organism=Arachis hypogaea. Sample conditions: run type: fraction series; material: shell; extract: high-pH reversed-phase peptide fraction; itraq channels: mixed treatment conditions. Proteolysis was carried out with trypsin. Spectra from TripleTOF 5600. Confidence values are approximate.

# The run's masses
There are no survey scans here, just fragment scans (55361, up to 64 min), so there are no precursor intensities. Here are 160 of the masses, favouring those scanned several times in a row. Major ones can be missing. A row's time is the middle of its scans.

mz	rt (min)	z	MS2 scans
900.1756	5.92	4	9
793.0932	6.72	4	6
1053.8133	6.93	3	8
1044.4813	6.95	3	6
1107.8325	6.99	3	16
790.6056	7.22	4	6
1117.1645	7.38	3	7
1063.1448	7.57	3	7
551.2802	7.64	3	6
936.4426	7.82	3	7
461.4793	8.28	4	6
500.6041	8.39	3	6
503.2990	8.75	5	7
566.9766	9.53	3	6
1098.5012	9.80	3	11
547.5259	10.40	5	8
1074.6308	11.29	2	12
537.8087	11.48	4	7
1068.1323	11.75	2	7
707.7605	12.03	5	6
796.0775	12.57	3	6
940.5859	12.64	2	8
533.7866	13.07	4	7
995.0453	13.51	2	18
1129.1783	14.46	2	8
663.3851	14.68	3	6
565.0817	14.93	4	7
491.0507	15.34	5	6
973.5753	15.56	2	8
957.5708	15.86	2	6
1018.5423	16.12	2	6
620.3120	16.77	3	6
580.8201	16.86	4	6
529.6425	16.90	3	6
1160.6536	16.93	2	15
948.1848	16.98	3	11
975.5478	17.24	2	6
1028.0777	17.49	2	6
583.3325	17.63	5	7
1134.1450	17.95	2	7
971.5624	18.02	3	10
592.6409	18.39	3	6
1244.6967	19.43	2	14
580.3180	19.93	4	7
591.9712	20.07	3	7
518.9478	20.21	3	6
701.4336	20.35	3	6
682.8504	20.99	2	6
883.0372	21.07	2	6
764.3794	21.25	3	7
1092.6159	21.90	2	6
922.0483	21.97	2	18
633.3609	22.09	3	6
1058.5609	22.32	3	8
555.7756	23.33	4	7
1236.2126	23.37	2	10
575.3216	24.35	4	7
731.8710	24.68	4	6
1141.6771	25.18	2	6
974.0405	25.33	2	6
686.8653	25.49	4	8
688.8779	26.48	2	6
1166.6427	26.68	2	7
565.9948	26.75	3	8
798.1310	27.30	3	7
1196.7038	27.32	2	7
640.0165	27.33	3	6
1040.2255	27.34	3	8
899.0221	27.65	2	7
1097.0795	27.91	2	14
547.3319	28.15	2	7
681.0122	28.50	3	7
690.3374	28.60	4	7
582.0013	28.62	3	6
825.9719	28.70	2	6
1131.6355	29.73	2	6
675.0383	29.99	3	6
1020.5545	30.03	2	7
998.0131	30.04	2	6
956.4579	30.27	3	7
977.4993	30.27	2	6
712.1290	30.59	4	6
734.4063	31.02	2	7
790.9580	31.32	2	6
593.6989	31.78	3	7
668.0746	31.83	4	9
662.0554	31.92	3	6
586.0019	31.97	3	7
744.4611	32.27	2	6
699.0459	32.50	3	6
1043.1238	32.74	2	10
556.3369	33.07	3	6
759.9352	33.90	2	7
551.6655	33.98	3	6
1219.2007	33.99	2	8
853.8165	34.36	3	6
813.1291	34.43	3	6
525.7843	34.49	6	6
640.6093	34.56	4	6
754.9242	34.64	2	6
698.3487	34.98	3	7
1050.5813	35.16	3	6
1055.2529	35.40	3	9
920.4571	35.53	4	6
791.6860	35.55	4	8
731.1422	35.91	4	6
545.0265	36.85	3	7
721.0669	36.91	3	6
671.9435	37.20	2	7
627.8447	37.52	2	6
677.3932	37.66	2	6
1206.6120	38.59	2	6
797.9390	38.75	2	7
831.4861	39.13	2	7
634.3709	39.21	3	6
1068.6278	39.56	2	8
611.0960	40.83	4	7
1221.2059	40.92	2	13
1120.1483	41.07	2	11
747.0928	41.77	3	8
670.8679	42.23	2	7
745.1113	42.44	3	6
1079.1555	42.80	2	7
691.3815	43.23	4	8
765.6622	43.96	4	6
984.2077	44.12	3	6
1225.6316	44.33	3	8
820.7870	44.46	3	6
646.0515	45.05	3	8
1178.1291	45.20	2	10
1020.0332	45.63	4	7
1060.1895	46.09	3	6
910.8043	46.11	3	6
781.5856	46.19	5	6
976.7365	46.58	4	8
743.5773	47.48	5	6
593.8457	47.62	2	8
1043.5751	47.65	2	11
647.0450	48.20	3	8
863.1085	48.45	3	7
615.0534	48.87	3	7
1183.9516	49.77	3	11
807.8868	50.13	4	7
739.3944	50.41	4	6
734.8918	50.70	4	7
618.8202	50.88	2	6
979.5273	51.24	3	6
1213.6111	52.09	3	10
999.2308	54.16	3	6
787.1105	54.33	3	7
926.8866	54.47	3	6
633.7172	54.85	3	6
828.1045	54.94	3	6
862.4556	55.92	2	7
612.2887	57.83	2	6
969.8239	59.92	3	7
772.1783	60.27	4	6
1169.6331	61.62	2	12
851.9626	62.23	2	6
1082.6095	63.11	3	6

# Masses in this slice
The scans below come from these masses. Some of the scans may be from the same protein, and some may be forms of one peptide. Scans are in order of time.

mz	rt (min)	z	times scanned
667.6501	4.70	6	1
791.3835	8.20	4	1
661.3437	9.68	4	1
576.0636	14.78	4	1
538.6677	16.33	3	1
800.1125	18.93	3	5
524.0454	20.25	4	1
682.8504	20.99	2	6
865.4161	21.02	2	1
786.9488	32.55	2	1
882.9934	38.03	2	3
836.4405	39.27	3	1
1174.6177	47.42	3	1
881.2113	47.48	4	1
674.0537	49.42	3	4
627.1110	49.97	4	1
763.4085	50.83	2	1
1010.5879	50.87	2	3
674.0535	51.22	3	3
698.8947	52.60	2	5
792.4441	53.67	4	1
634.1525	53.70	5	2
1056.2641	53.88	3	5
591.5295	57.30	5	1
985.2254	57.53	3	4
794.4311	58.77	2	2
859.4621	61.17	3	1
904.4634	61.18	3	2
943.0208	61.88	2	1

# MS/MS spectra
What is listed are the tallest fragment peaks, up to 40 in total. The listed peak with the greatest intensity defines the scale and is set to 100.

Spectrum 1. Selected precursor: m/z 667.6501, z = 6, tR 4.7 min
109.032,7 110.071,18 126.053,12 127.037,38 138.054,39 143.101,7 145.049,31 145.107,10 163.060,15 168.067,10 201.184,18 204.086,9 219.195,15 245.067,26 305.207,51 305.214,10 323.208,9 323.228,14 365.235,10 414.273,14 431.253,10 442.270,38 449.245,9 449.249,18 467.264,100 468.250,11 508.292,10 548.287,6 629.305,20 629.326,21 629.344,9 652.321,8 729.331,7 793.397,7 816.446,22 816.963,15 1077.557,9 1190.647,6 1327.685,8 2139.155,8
Candidate: not identified

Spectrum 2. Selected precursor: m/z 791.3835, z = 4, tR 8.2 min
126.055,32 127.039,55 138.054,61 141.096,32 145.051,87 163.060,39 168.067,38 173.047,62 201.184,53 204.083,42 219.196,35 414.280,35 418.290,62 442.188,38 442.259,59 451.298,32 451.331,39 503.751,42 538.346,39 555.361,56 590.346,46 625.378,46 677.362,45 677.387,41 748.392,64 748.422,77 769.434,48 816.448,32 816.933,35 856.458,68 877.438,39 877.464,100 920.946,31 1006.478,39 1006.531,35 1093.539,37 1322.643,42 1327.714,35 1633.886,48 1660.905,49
Candidate: [iTRAQ8plex]-LGDSAEESSAAPATGDGQTN[Deamidated]AASGSSSK[iTRAQ8plex]
Assignment confidence: 55%
Other contenders: [iTRAQ8plex]-LGDSAEESSAAPATGDGQTNAASGSSSK[iTRAQ8plex] with an M+1 precursor 20%; [iTRAQ8plex]-LGDSAEESSAAPATGDGQ[Deamidated]TNAASGSSSK[iTRAQ8plex] 15%
Deamidation and a 13C precursor both add about 1 Da.
From: HECT-type E3 ubiquitin transferase (Ahy_A03g016420, A0A445E3E8)
Fragment ions (top candidate): 418.29 = b1 | 538.35 = y2 | 590.35 = b3 | 625.38 = y3 | 677.39 = b4 | 748.42 = b5 | 769.43 = y5 | 856.46 = y6 | 877.46 = b6 | 920.95 = y17++ | 1093.54 = b8 | 1322.64 = b11

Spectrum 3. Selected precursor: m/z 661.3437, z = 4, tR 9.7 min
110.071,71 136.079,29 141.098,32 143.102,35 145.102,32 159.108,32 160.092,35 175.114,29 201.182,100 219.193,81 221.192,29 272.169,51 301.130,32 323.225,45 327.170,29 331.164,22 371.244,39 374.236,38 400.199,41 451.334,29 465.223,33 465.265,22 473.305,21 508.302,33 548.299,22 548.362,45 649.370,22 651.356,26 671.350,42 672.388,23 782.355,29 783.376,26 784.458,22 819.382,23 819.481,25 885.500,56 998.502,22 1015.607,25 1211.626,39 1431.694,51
Candidate: [iTRAQ8plex]-C[Carbamidomethyl]TTN[Deamidated]C[Carbamidomethyl]GK[iTRAQ8plex]PTQTLYHVPR
Assignment confidence: 85%
Other contenders: [iTRAQ8plex]-C[Carbamidomethyl]TTNC[Carbamidomethyl]GK[iTRAQ8plex]PTQTLYHVPR with an M+1 precursor 5%
Deamidation and a 13C precursor both add about 1 Da.
From: Beta-galactosidase (Ahy_B03g068786, A0A445AAT1)
Fragment ions (top candidate): 110.07 = H immonium | 272.17 = y2 | 371.24 = y3 | 400.20 = YHV internal | 508.30 = y4 | 671.35 = y5 | 782.36 = b4 | 784.46 = y6 | 885.50 = y7 | 1431.69 = b7

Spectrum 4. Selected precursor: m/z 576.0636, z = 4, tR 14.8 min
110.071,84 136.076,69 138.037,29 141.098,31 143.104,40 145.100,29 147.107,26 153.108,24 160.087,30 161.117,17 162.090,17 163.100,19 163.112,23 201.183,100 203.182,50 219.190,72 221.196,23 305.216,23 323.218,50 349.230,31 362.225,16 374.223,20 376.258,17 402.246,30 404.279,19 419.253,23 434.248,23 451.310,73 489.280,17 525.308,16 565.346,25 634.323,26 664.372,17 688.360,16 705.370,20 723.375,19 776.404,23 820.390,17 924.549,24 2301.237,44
Candidate: [iTRAQ8plex]-GVDEALDFSLEALVSK[iTRAQ8plex]
Assignment confidence: 50%
From: Uncharacterized protein (Ahy_Scaffold7g108298, A0A444WPH3), if the peptide is right
Fragment ions: 451.31 = y1 | 705.37 = b4 | 776.40 = b5

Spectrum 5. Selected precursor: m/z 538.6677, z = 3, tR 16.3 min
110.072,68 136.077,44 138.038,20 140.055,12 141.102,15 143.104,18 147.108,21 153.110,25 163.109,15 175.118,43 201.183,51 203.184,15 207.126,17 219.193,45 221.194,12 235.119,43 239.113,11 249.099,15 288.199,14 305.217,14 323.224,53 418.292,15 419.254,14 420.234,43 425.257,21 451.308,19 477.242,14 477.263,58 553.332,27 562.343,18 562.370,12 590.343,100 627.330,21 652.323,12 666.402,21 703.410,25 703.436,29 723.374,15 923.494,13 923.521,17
Candidate: not identified

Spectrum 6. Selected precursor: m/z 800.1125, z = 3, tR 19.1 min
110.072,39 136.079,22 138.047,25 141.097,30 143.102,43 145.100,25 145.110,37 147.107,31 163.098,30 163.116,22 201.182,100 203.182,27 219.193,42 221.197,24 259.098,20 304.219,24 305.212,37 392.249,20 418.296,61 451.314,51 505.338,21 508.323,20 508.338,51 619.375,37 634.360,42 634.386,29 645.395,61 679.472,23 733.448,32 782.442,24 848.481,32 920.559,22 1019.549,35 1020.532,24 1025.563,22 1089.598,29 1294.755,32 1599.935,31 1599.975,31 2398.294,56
Candidate: [iTRAQ8plex]-LSEVN[Deamidated]GGGIATAIQHHGK[iTRAQ8plex]
Assignment confidence: 45%
Other contenders: [iTRAQ8plex]-LSEVNGGGIATAIQHHGK[iTRAQ8plex] with an M+1 precursor 25%; [iTRAQ8plex]-LSEVNGGGIATAIQ[Deamidated]HHGK[iTRAQ8plex] 5%
From: MGS-like domain-containing protein (Ahy_B10g106236, A0A444XA98), if the peptide is right
Fragment ions (top candidate): 110.07 = H immonium | 305.21 = intact tag | 418.30 = b1 | 451.31 = y1 | 505.34 = b2 | 508.34 = y2 | 634.36 = b3 | 645.40 = y3 | 733.45 = b4 | 848.48 = b5 | 1019.55 = b8

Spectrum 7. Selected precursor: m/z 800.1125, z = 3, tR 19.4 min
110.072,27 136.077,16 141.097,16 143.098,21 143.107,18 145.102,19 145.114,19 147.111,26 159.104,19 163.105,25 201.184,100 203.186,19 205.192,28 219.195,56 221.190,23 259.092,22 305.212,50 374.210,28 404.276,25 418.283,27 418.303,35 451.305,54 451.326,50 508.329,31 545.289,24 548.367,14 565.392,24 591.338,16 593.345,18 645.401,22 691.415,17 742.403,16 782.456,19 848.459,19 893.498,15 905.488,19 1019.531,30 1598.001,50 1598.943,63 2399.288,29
Candidate: [iTRAQ8plex]-LSEVN[Deamidated]GGGIATAIQHHGK[iTRAQ8plex]
Assignment confidence: 85%
From: MGS-like domain-containing protein (Ahy_B10g106236, A0A444XA98)
Fragment ions: 110.07 = H immonium | 305.21 = intact tag | 418.30 = b1 | 451.33 = y1 | 645.40 = y3 | 782.46 = y4 | 848.46 = b5 | 893.50 = y5-NH3 | 905.49 = b6 | 1019.53 = b8

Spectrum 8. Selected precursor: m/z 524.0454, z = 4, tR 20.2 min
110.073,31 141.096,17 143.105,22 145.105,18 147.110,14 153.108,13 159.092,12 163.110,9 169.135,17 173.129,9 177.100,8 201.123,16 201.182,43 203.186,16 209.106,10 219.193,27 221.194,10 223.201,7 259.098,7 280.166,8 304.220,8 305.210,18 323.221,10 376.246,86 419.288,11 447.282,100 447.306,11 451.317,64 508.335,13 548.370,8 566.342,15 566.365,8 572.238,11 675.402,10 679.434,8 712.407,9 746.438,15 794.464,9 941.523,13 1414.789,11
Candidate: [iTRAQ8plex]-AAPVTVTHAFDLDK[iTRAQ8plex]
Assignment confidence: 99%
From: Legume lectin domain-containing protein (Ahy_A07g036504, A0A445CGB9)
Fragment ions: 110.07 = H immonium | 173.13 = VT-CO internal | 201.12 = VT internal | 305.21 = intact tag | 376.25 = b1 | 419.29 = a2 | 447.28 = b2 | 451.32 = y1 | 566.34 = y2 | 679.43 = y3 | 794.46 = y4 | 941.52 = y5 | 1414.79 = b11

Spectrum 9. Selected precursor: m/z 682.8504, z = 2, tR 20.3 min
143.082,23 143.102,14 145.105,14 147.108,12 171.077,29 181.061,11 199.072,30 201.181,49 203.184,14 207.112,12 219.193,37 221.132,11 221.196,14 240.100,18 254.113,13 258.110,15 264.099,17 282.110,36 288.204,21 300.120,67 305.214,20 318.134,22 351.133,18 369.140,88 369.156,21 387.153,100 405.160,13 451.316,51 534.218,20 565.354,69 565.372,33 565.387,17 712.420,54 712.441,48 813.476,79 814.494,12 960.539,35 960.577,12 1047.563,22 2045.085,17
Candidate: [Acetyl]-SSTSFTFNK[iTRAQ8plex]
Assignment confidence: 99%
From: Legume lectin domain-containing protein (Ahy_A07g036504, A0A445CGB9)
Fragment ions: 199.07 = b2-H2O | 300.12 = b3-H2O | 305.21 = intact tag | 318.13 = b3 | 387.15 = b4-H2O | 405.16 = b4 | 451.32 = y1 | 534.22 = b5-H2O | 565.35 = y2 | 712.42 = y3 | 813.48 = y4 | 960.54 = y5 | 1047.56 = y6

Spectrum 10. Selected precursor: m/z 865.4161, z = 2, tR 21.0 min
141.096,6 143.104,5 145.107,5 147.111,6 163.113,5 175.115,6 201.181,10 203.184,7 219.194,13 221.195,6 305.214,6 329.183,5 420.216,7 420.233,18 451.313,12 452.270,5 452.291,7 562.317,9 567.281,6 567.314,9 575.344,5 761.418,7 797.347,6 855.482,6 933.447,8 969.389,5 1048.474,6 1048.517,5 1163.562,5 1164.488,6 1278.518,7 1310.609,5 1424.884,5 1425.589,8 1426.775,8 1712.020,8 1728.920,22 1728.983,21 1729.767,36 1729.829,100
Candidate: [iTRAQ8plex]-FN[Deamidated]DDGDLIDSSAR
Assignment confidence: 40%
From: NAD(P)H dehydrogenase (quinone) (Ahy_B10g106271, A0A444XA92), if the peptide is right
Fragment ions: 175.12 = y1 | 420.22 = y4 | 452.27 = b1 | 567.31 = b2 | 761.42 = y7 | 797.35 = b4 | 933.45 = y9 | 969.39 = b6 | 1048.47 = y10 | 1278.52 = y12 | 1310.61 = b9

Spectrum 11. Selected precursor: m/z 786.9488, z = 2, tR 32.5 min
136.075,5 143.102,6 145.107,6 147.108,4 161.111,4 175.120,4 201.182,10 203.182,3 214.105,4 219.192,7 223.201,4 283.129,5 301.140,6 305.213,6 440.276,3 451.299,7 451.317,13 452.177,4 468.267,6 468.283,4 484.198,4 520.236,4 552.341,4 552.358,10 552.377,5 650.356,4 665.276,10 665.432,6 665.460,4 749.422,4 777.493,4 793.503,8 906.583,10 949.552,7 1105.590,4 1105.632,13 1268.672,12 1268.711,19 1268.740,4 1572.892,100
Candidate: [iTRAQ8plex]-YGVSLVFTQVR
Assignment confidence: 90%
From: MGS-like domain-containing protein (Ahy_B10g106236, A0A444XA98)
Fragment ions: 136.08 = Y immonium | 175.12 = y1 | 305.21 = intact tag | 440.28 = a1 | 468.28 = b1 | 650.36 = y5 | 749.42 = y6 | 949.55 = y8 | 1105.63 = y10

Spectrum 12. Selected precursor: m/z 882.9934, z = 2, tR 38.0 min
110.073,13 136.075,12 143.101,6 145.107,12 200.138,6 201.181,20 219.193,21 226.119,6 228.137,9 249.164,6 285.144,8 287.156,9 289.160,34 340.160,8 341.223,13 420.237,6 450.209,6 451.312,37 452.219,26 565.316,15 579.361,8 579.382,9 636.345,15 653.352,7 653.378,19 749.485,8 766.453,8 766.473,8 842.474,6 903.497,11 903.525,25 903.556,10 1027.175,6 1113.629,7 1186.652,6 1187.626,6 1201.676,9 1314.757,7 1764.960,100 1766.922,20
Candidate: no confident match

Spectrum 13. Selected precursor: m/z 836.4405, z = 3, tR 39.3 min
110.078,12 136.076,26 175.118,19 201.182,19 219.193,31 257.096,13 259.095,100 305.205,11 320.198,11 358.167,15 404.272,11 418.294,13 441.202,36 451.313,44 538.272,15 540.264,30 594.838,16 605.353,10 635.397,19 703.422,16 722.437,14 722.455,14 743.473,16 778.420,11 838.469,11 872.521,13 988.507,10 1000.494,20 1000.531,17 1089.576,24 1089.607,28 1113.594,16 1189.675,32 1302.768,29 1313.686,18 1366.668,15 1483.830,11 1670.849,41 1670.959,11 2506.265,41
Candidate: [iTRAQ8plex]-VQMDAFLEDGSHEATIAVIR with an M+1 precursor
Assignment confidence: 60%
From: LisH domain-containing protein (Ahy_A04g017132, A0A445DA44), if the peptide is right
Fragment ions: 175.12 = y1 | 635.40 = a3 | 743.47 = y7 | 778.42 = b4 | 872.52 = y8

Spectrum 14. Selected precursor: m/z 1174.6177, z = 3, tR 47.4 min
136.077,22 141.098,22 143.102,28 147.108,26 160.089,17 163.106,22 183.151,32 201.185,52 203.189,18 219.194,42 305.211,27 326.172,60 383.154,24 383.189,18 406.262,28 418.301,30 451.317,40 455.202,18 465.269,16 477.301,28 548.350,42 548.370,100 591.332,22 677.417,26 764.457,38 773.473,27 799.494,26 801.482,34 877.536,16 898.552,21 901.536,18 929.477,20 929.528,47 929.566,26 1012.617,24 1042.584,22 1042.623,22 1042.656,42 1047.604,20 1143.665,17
Candidate: [iTRAQ8plex]-TAGGPLQITSYDYDAPIDEYGLLSEPK[iTRAQ8plex]
Assignment confidence: 90%
From: Beta-galactosidase (Ahy_B03g068786, A0A445AAT1)
Fragment ions: 136.08 = Y immonium | 305.21 = intact tag | 326.17 = PID internal | 406.26 = b1 | 451.32 = y1 | 477.30 = b2 | 548.37 = y2 | 591.33 = b4 | 677.42 = y3 | 764.46 = y4 | 801.48 = b6 | 877.54 = y5 | 929.53 = b7 | 1042.62 = b8 | 1143.67 = b9

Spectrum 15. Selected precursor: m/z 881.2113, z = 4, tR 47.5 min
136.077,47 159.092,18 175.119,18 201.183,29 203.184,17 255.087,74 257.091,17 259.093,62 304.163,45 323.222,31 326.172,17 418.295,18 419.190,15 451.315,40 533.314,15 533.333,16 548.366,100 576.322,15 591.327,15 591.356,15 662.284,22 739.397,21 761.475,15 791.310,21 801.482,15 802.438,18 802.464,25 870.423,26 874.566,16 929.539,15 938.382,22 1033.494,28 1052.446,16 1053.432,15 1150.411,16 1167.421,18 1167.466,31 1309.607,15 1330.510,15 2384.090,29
The same neutral mass as scan 14, in a different charge state and at about the same time. Recurring here: that scan's b6, b7, y1 and y2.
Candidate: [iTRAQ8plex]-TAGGPLQITSYDYDAPIDEYGLLSEPK[iTRAQ8plex]
Assignment confidence: 60%
From: Beta-galactosidase (Ahy_B03g068786, A0A445AAT1), if the peptide is right
Fragment ions: 136.08 = Y immonium | 326.17 = PID internal | 451.32 = y1 | 548.37 = y2 | 801.48 = b6 | 929.54 = b7
Apparently also in the isolation window: [iTRAQ8plex]-DGVYMYFEDNAGVIVNPK[iTRAQ8plex], charge 3, m/z 880.46; its peaks: 739.40 = b4 | 874.57 = y5 | 1033.49 = b6 | 1309.61 = b8

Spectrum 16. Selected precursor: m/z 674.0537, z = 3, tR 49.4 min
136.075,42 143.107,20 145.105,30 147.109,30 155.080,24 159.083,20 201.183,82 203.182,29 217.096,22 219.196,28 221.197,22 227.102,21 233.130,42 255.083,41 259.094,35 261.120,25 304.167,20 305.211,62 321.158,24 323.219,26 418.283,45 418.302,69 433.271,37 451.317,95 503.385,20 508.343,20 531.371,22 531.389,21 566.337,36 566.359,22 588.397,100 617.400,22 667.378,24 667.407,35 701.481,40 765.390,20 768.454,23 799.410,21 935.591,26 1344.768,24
Candidate: [iTRAQ8plex]-LLGLFSGPYTTDK[iTRAQ8plex]
Assignment confidence: 99%
From: Legume lectin domain-containing protein (Ahy_A07g036504, A0A445CGB9)
Fragment ions: 136.08 = Y immonium | 305.21 = intact tag | 418.30 = b1 | 451.32 = y1 | 503.39 = a2 | 531.39 = b2 | 566.34 = y2 | 588.40 = b3 | 701.48 = b4 | 768.45 = y4 | 935.59 = b6

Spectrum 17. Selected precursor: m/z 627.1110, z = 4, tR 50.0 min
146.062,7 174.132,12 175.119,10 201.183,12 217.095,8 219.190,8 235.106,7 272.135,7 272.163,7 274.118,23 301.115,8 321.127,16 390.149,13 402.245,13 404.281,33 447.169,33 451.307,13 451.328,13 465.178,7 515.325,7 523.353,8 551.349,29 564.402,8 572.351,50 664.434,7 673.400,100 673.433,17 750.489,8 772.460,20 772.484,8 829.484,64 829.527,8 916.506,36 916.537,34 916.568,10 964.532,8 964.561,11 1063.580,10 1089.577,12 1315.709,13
Candidate: [iTRAQ8plex]-VFIN[Deamidated]GQLIGNTVGHWIK[iTRAQ8plex]
Assignment confidence: 55%
From: Beta-galactosidase (Ahy_B03g068786, A0A445AAT1), if the peptide is right
Fragment ions: 404.28 = b1 | 523.35 = a2 | 551.35 = b2 | 564.40 = y2 | 664.43 = b3 | 750.49 = y3 | 964.53 = b6

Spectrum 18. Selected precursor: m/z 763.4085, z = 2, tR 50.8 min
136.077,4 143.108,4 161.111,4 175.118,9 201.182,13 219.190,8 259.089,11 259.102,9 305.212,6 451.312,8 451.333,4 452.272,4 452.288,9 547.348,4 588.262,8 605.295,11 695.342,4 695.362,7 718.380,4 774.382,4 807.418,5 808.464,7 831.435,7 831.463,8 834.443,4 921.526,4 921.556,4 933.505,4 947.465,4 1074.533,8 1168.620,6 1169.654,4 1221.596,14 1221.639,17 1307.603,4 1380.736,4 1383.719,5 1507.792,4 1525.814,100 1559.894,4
Candidate: [iTRAQ8plex]-FQDLLPAMMR
Assignment confidence: 99%
From: TOG domain-containing protein (Ahy_B10g106510, A0A444XB35)
Fragment ions: 175.12 = y1 | 305.21 = intact tag | 452.29 = b1 | 588.26 = y5-NH3 | 605.30 = y5 | 695.36 = b3 | 718.38 = y6 | 808.46 = b4 | 831.46 = y7 | 921.53 = b5 | 1074.53 = y9

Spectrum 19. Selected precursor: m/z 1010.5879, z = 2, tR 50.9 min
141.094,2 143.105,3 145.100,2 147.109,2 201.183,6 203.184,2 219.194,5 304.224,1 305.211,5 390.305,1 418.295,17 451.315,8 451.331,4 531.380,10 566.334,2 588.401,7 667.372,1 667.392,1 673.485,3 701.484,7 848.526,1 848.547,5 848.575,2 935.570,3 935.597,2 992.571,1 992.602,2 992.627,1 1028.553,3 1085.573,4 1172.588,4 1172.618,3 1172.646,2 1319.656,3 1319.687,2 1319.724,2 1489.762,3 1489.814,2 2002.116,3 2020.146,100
The same neutral mass as scan 16, at another charge, but 2 min later. Recurring here: that scan's b1, b2, b3, b4, b6, y1 and y2.
Candidate: [iTRAQ8plex]-LLGLFSGPYTTDK[iTRAQ8plex]
Assignment confidence: 99%
From: Legume lectin domain-containing protein (Ahy_A07g036504, A0A445CGB9)
Fragment ions: 305.21 = intact tag | 390.31 = a1 | 418.30 = b1 | 451.32 = y1 | 531.38 = b2 | 566.33 = y2 | 588.40 = b3 | 667.39 = y3 | 673.49 = a4 | 701.48 = b4 | 848.55 = b5 | 935.60 = b6 | 992.60 = b7 | 1028.55 = y6 | 1085.57 = y7 | 1172.62 = y8 | 1319.69 = y9 | 1489.76 = y11 | 2020.15 = precursor

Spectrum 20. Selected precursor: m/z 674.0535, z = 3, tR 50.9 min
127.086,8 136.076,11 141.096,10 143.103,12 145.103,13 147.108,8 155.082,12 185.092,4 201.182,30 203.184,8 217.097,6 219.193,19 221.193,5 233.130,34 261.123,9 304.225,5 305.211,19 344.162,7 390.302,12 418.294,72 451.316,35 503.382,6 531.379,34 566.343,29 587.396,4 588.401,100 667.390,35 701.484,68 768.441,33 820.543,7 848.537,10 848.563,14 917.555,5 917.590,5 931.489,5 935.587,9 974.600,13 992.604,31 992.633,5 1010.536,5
Same precursor as scan 16, but 2 min later. Recurring here: that scan's b1, b2, b3, b4, b6, y1, y2 and y4.
Candidate: [iTRAQ8plex]-LLGLFSGPYTTDK[iTRAQ8plex]
Assignment confidence: 99%
From: Legume lectin domain-containing protein (Ahy_A07g036504, A0A445CGB9)
Fragment ions: 127.09 = GP-CO internal | 136.08 = Y immonium | 155.08 = GP internal | 233.13 = PY-CO internal | 261.12 = PY internal | 305.21 = intact tag | 390.30 = a1 | 418.29 = b1 | 451.32 = y1 | 503.38 = a2 | 531.38 = b2 | 566.34 = y2 | 588.40 = b3 | 667.39 = y3 | 701.48 = b4 | 768.44 = y4 | 935.59 = b6 | 974.60 = b7-H2O | 992.60 = b7 | 1010.54 = y6-H2O

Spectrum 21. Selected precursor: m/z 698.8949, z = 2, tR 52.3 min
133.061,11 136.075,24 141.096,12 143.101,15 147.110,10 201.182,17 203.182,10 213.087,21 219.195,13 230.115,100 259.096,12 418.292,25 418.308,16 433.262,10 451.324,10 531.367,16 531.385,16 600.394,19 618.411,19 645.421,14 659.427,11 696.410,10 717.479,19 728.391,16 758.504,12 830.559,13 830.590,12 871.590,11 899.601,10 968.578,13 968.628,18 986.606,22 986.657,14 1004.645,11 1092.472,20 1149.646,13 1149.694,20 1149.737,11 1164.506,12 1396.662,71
Candidate: [iTRAQ8plex]-ILSVISSYPN
Assignment confidence: 99%
From: Legume lectin domain-containing protein (Ahy_A07g036504, A0A445CGB9)
Fragment ions: 133.06 = y1 | 136.08 = Y immonium | 213.09 = y2-NH3 | 230.12 = y2 | 418.29 = b1 | 531.39 = b2 | 600.39 = b3-H2O | 618.41 = b3 | 717.48 = b4 | 830.56 = b5 | 899.60 = b6-H2O | 986.61 = b7-H2O | 1004.65 = b7 | 1149.69 = b8-H2O

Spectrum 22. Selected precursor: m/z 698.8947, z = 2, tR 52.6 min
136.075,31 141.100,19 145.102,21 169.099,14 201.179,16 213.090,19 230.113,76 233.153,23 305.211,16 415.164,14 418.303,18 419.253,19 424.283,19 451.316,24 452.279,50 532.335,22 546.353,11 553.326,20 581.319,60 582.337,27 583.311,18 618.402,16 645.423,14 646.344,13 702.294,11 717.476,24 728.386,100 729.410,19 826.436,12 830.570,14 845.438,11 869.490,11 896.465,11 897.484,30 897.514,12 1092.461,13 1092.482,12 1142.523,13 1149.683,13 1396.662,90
The same precursor as scan 21 and at about the same time. The peaks in common include that scan's b1, b3, b4, b5 and y2.
Candidate: [iTRAQ8plex]-ILSVISSYPN
Assignment confidence: 99%
From: Legume lectin domain-containing protein (Ahy_A07g036504, A0A445CGB9)
Fragment ions: 136.08 = Y immonium | 213.09 = y2-NH3 | 230.11 = y2 | 305.21 = intact tag | 418.30 = b1 | 618.40 = b3 | 717.48 = b4 | 830.57 = b5 | 1149.68 = b8-H2O

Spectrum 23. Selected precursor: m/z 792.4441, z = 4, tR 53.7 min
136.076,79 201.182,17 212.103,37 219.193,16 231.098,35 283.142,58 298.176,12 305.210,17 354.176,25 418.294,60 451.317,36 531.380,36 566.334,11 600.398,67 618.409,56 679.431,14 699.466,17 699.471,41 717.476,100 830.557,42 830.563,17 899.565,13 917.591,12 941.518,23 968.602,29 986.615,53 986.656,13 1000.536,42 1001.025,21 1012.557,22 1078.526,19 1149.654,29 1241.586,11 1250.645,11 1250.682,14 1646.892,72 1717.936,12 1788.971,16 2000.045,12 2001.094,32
Relative to scan 8, this peptide measures about 1073.59 Da heavier. Shared peaks include that scan's y1, y3 and y5.
Candidate: [iTRAQ8plex]-ILSVISSYPNAAPVTVTHAFDLDK[iTRAQ8plex]
Assignment confidence: 99%
From: Legume lectin domain-containing protein (Ahy_A07g036504, A0A445CGB9)
Fragment ions: 136.08 = Y immonium | 212.10 = PN internal | 298.18 = PVT internal | 305.21 = intact tag | 354.18 = PNAA internal | 418.29 = b1 | 451.32 = y1 | 531.38 = b2 | 600.40 = b3-H2O | 618.41 = b3 | 679.43 = y3 | 699.47 = b4-H2O | 717.48 = b4 | 830.56 = b5 | 917.59 = b6 | 941.52 = y5 | 986.62 = b7-H2O | 1000.54 = y16++ | 1012.56 = y6 | 1646.89 = y12 | 1717.94 = y13 | 1788.97 = y14 | 2000.05 = y16 | 2001.09 = b17-NH3

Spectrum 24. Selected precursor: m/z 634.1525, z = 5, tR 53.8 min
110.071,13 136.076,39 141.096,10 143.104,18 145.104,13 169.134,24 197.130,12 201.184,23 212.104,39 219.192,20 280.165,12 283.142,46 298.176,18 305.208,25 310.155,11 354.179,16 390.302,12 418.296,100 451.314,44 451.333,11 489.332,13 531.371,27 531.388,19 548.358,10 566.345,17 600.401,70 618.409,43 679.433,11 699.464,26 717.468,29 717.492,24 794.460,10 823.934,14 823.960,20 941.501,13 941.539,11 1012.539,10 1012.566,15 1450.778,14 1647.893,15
Same neutral mass as scan 23, at another charge and at about the same time. Shared peaks include scan 23's b1, b2, b3, b4, y1, y3, y5 and y6.
Candidate: [iTRAQ8plex]-ILSVISSYPNAAPVTVTHAFDLDK[iTRAQ8plex]
Assignment confidence: 99%
From: Legume lectin domain-containing protein (Ahy_A07g036504, A0A445CGB9)
Fragment ions: 110.07 = H immonium | 136.08 = Y immonium | 169.13 = PV-CO internal | 197.13 = PV internal | 212.10 = PN internal | 280.17 = PVT-H2O internal | 283.14 = PNA internal | 298.18 = PVT internal | 310.16 = THA internal | 354.18 = PNAA internal | 390.30 = a1 | 418.30 = b1 | 451.31 = y1 | 531.39 = b2 | 566.35 = y2 | 600.40 = b3-H2O | 618.41 = b3 | 679.43 = y3 | 699.46 = b4-H2O | 717.49 = b4 | 794.46 = y4 | 823.96 = y12++ | 941.54 = y5 | 1012.57 = y6 | 1450.78 = y10

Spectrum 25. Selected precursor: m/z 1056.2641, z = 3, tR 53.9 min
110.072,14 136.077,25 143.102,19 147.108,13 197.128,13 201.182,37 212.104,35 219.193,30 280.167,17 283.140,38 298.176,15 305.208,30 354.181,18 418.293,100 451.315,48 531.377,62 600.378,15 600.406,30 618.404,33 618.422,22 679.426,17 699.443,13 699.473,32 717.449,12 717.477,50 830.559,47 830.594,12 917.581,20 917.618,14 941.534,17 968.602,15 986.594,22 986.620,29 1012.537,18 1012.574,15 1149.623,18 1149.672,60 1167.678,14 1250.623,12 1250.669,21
Same neutral mass as scan 23, in a different charge state and at about the same time. Shared peaks include scan 23's b3, b4, b5, b6, y1, y3, y5 and y6.
Candidate: [iTRAQ8plex]-ILSVISSYPNAAPVTVTHAFDLDK[iTRAQ8plex]
Assignment confidence: 99%
From: Legume lectin domain-containing protein (Ahy_A07g036504, A0A445CGB9)
Fragment ions: 110.07 = H immonium | 136.08 = Y immonium | 197.13 = PV internal | 283.14 = PNA internal | 298.18 = PVT internal | 305.21 = intact tag | 418.29 = b1 | 451.32 = y1 | 531.38 = b2 | 600.41 = b3-H2O | 618.40 = b3 | 679.43 = y3 | 699.47 = b4-H2O | 717.48 = b4 | 830.56 = b5 | 917.58 = b6 | 941.53 = y5 | 986.62 = b7-H2O | 1012.57 = y6 | 1149.62 = y7 | 1149.67 = b8-H2O | 1167.68 = b8 | 1250.67 = y8

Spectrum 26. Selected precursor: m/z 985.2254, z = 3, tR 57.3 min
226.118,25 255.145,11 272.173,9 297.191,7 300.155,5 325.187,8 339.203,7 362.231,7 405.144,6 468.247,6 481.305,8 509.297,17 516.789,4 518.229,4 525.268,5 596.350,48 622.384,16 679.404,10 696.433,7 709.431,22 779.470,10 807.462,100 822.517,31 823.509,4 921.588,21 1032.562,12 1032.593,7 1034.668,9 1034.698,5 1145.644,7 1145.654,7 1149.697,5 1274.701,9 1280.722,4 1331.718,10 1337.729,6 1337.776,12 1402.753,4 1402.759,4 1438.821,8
Candidate: [iTRAQ8plex]-GFLGQPQLEGALTGMDLVIIPAGVPR
Assignment confidence: 99%
From: Malate dehydrogenase (Ahy_A03g011766, A0A445DRP9)
Fragment ions: 226.12 = QP internal | 255.15 = y2-NH3 | 272.17 = y2 | 300.16 = LEG internal | 325.19 = PAGV internal | 339.20 = PQL internal | 362.23 = b1 | 405.14 = TGMD internal | 468.25 = PQLE internal | 481.31 = a2 | 509.30 = b2 | 525.27 = PQLEG internal | 596.35 = y6 | 622.38 = b3 | 679.40 = b4 | 709.43 = y7 | 779.47 = a5 | 807.46 = b5 | 822.52 = y8 | 921.59 = y9 | 1034.67 = y10 | 1145.65 = b8 | 1149.70 = y11 | 1274.70 = b9 | 1280.72 = y12 | 1331.72 = b10 | 1337.78 = y13 | 1402.76 = b11 | 1438.82 = y14

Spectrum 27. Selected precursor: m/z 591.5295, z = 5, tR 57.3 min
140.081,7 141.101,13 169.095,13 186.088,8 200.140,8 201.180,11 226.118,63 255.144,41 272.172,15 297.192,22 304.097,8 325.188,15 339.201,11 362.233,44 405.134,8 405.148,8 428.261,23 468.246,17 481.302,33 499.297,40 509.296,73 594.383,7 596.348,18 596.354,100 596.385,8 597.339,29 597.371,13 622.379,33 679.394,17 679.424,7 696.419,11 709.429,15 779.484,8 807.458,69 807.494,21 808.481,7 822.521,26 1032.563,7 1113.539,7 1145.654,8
Same neutral mass as scan 26, in a different charge state and at about the same time. Recurring here: scan 26's b3, b4, b5, b8, y2, y6, y7 and y8.
Candidate: [iTRAQ8plex]-GFLGQPQLEGALTGMDLVIIPAGVPR
Assignment confidence: 90%
From: Malate dehydrogenase (Ahy_A03g011766, A0A445DRP9)
Fragment ions: 141.10 = PA-CO internal | 169.10 = PA internal | 186.09 = GQ internal | 226.12 = QP internal | 255.14 = y2-NH3 | 272.17 = y2 | 304.10 = GMD internal | 339.20 = PQL internal | 362.23 = b1 | 428.26 = y4 | 468.25 = PQLE internal | 481.30 = a2 | 499.30 = y5 | 509.30 = b2 | 594.38 = a3 | 596.35 = y6 | 622.38 = b3 | 679.39 = b4 | 709.43 = y7 | 807.46 = b5 | 822.52 = y8 | 1032.56 = b7 | 1145.65 = b8

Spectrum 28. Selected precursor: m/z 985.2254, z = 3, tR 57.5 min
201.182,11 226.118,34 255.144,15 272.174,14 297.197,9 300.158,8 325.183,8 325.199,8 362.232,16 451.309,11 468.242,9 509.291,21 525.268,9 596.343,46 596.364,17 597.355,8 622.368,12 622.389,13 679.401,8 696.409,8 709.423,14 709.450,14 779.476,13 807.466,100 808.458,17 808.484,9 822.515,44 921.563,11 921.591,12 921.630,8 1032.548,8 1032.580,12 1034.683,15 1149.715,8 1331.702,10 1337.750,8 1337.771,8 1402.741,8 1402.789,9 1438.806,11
Same precursor as scan 26 and at about the same time. Recurring here: that scan's y6, y7, y8, y9, y10, y11, y13 and y14.
Candidate: [iTRAQ8plex]-GFLGQPQLEGALTGMDLVIIPAGVPR
Assignment confidence: 99%
From: Malate dehydrogenase (Ahy_A03g011766, A0A445DRP9)
Fragment ions: 226.12 = QP internal | 255.14 = y2-NH3 | 272.17 = y2 | 300.16 = LEG internal | 362.23 = b1 | 468.24 = PQLE internal | 525.27 = PQLEG internal | 596.34 = y6 | 622.39 = b3 | 679.40 = b4 | 709.42 = y7 | 779.48 = a5 | 807.47 = b5 | 822.52 = y8 | 921.59 = y9 | 1032.58 = b7 | 1034.68 = y10 | 1149.72 = y11 | 1331.70 = b10 | 1337.77 = y13 | 1402.74 = b11 | 1438.81 = y14

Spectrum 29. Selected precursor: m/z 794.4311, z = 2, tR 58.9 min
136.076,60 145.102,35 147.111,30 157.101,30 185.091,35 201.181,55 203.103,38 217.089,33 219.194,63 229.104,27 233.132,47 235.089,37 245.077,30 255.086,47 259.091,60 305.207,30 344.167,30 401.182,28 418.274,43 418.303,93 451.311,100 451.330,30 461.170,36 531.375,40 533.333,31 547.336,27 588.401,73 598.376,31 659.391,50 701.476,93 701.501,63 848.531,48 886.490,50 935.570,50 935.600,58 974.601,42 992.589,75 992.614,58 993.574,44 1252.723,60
Against scan 20, this peptide measures about 432.29 Da lighter. Recurring here: that scan's b1, b2, b3, b4, b6 and b7.
Candidate: [iTRAQ8plex]-LLGLFSGPYTTD
Assignment confidence: 99%
From: Legume lectin domain-containing protein (Ahy_A07g036504, A0A445CGB9)
Fragment ions: 136.08 = Y immonium | 235.09 = y2 | 418.30 = b1 | 531.38 = b2 | 588.40 = b3 | 701.48 = b4 | 935.60 = b6 | 974.60 = b7-H2O | 992.61 = b7 | 1252.72 = b9

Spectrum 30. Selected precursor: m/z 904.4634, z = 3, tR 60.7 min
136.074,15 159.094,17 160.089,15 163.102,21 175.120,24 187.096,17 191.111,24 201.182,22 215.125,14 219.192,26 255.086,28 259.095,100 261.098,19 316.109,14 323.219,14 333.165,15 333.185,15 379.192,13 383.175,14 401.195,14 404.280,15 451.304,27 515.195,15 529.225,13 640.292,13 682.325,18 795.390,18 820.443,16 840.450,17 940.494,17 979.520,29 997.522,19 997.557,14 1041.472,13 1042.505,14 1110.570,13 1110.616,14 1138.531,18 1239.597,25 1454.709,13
Candidate: [iTRAQ8plex]-VGFSGSTGLFSQTN[Deamidated]DILSWSFR
Assignment confidence: 65%
Other contenders: [iTRAQ8plex]-VGFSGSTGLFSQTNDILSWSFR with an M+1 precursor 10%
Deamidation and a 13C precursor both add about 1 Da.
From: Legume lectin domain-containing protein (Ahy_A07g036504, A0A445CGB9), if the peptide is right
Fragment ions (top candidate): 159.09 = W immonium | 175.12 = y1 | 404.28 = b1 | 682.33 = y5 | 940.49 = b7 | 979.52 = b8-H2O | 997.52 = b8 | 1110.62 = b9 | 1138.53 = y9 | 1239.60 = y10 | 1454.71 = y12

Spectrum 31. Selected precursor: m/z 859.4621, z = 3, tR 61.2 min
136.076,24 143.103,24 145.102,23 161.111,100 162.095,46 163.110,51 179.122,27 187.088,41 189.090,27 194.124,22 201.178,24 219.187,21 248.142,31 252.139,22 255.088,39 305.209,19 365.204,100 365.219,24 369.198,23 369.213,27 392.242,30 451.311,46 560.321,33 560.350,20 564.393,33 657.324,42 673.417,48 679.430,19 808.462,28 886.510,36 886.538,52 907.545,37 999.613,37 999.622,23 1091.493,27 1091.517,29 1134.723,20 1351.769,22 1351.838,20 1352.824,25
Candidate: [iTRAQ8plex]-SPAIVNLLEIMGEFTPEQQR
Assignment confidence: 90%
From: HECT-type E3 ubiquitin transferase (Ahy_A03g016420, A0A445E3E8)
Fragment ions: 392.24 = b1 | 657.32 = y5 | 673.42 = b4 | 886.54 = b6 | 999.61 = b7 | 1091.52 = y9

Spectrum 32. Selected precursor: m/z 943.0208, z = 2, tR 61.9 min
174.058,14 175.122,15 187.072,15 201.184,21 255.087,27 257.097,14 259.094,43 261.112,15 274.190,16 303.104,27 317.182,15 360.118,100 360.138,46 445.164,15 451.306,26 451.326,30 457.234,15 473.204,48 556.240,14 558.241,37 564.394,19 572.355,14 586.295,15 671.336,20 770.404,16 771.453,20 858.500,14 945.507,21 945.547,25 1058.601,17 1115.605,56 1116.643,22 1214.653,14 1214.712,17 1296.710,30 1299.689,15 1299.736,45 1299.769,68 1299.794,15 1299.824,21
Candidate: [Acetyl]-MEGLIPYLYQAIK[iTRAQ8plex]
Assignment confidence: 99%
From: GH10 domain-containing protein (Ahy_B09g100017, A0A444XWJ3)
Fragment ions: 174.06 = b1 | 303.10 = b2 | 360.12 = b3 | 451.33 = y1 | 473.20 = b4 | 564.39 = y2 | 586.30 = b5 | 1299.77 = y8

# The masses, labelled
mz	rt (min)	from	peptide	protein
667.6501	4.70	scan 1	unassigned	-
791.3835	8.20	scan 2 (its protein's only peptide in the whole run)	[iTRAQ8plex]-LGDSAEESSAAPATGDGQTN[Deamidated]AASGSSSK[iTRAQ8plex] (uncertain)	HECT-type E3 ubiquitin transferase (A0A445E3E8) (rests on one peptide)
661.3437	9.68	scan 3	[iTRAQ8plex]-C[Carbamidomethyl]TTN[Deamidated]C[Carbamidomethyl]GK[iTRAQ8plex]PTQTLYHVPR	Beta-galactosidase (A0A445AAT1)
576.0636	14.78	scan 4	[iTRAQ8plex]-GVDEALDFSLEALVSK[iTRAQ8plex] (only a guess)	Uncharacterized protein (A0A444WPH3), if the peptide is right
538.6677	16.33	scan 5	unassigned	-
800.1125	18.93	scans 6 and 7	[iTRAQ8plex]-LSEVN[Deamidated]GGGIATAIQHHGK[iTRAQ8plex]	MGS-like domain-containing protein (A0A444XA98)
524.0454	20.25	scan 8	[iTRAQ8plex]-AAPVTVTHAFDLDK[iTRAQ8plex]	Legume lectin domain-containing protein (A0A445CGB9)
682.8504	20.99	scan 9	[Acetyl]-SSTSFTFNK[iTRAQ8plex]	Legume lectin domain-containing protein (A0A445CGB9)
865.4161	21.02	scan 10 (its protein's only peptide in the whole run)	[iTRAQ8plex]-FN[Deamidated]DDGDLIDSSAR (only a guess)	NAD(P)H dehydrogenase (quinone) (A0A444XA92), if the peptide is right (rests on one peptide)
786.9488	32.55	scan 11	[iTRAQ8plex]-YGVSLVFTQVR	MGS-like domain-containing protein (A0A444XA98)
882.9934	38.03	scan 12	unassigned	-
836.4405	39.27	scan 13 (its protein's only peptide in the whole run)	[iTRAQ8plex]-VQMDAFLEDGSHEATIAVIR with an M+1 precursor (uncertain)	LisH domain-containing protein (A0A445DA44), if the peptide is right (rests on one peptide)
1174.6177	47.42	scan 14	[iTRAQ8plex]-TAGGPLQITSYDYDAPIDEYGLLSEPK[iTRAQ8plex]	Beta-galactosidase (A0A445AAT1)
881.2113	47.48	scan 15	[iTRAQ8plex]-TAGGPLQITSYDYDAPIDEYGLLSEPK[iTRAQ8plex] (uncertain)	Beta-galactosidase (A0A445AAT1), if the peptide is right
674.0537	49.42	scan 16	[iTRAQ8plex]-LLGLFSGPYTTDK[iTRAQ8plex]	Legume lectin domain-containing protein (A0A445CGB9)
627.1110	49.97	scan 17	[iTRAQ8plex]-VFIN[Deamidated]GQLIGNTVGHWIK[iTRAQ8plex] (uncertain)	Beta-galactosidase (A0A445AAT1), if the peptide is right
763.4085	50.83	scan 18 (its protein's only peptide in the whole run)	[iTRAQ8plex]-FQDLLPAMMR	TOG domain-containing protein (A0A444XB35) (rests on one peptide)
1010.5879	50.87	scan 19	[iTRAQ8plex]-LLGLFSGPYTTDK[iTRAQ8plex]	Legume lectin domain-containing protein (A0A445CGB9)
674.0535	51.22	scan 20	[iTRAQ8plex]-LLGLFSGPYTTDK[iTRAQ8plex]	Legume lectin domain-containing protein (A0A445CGB9)
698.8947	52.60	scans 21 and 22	[iTRAQ8plex]-ILSVISSYPN	Legume lectin domain-containing protein (A0A445CGB9)
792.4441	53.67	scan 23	[iTRAQ8plex]-ILSVISSYPNAAPVTVTHAFDLDK[iTRAQ8plex]	Legume lectin domain-containing protein (A0A445CGB9)
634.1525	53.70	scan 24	[iTRAQ8plex]-ILSVISSYPNAAPVTVTHAFDLDK[iTRAQ8plex]	Legume lectin domain-containing protein (A0A445CGB9)
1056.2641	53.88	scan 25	[iTRAQ8plex]-ILSVISSYPNAAPVTVTHAFDLDK[iTRAQ8plex]	Legume lectin domain-containing protein (A0A445CGB9)
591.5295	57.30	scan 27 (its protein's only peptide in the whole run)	[iTRAQ8plex]-GFLGQPQLEGALTGMDLVIIPAGVPR	Malate dehydrogenase (A0A445DRP9) (rests on one peptide)
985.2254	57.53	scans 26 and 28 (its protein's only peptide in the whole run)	[iTRAQ8plex]-GFLGQPQLEGALTGMDLVIIPAGVPR	Malate dehydrogenase (A0A445DRP9) (rests on one peptide)
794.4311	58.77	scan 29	[iTRAQ8plex]-LLGLFSGPYTTD	Legume lectin domain-containing protein (A0A445CGB9)
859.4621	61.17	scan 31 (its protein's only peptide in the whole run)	[iTRAQ8plex]-SPAIVNLLEIMGEFTPEQQR	HECT-type E3 ubiquitin transferase (A0A445E3E8) (rests on one peptide)
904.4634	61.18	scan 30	[iTRAQ8plex]-VGFSGSTGLFSQTN[Deamidated]DILSWSFR (uncertain)	Legume lectin domain-containing protein (A0A445CGB9), if the peptide is right
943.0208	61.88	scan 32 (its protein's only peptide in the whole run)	[Acetyl]-MEGLIPYLYQAIK[iTRAQ8plex]	GH10 domain-containing protein (A0A444XWJ3) (rests on one peptide)

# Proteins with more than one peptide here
- Scans 2 and 31: 2 peptides of HECT-type E3 ubiquitin transferase (Ahy_A03g016420, A0A445E3E8). These scans cover residues 1236-1263 and 1893-1912 of its 2003 residues.
- Scans 3 and 14: 2 peptides of Beta-galactosidase (Ahy_B03g068786, A0A445AAT1). These scans cover residues 410-436 and 819-835 of its 993 residues. Scans 15 and 17 may belong here too.
- Scans 7 and 11: 2 peptides of MGS-like domain-containing protein (Ahy_B10g106236, A0A444XA98). These scans cover residues 310-327 and 591-601 of its 605 residues. Scan 6 may belong here too.
- Scans 8, 9, 16, 19, 20, 21, 22, 23, 24, 25 and 29: 6 peptides of Legume lectin domain-containing protein (Ahy_A07g036504, A0A445CGB9). These scans cover residues 2-10, 109-121 and 178-201 of its 239 residues. Scan 30 may belong here too.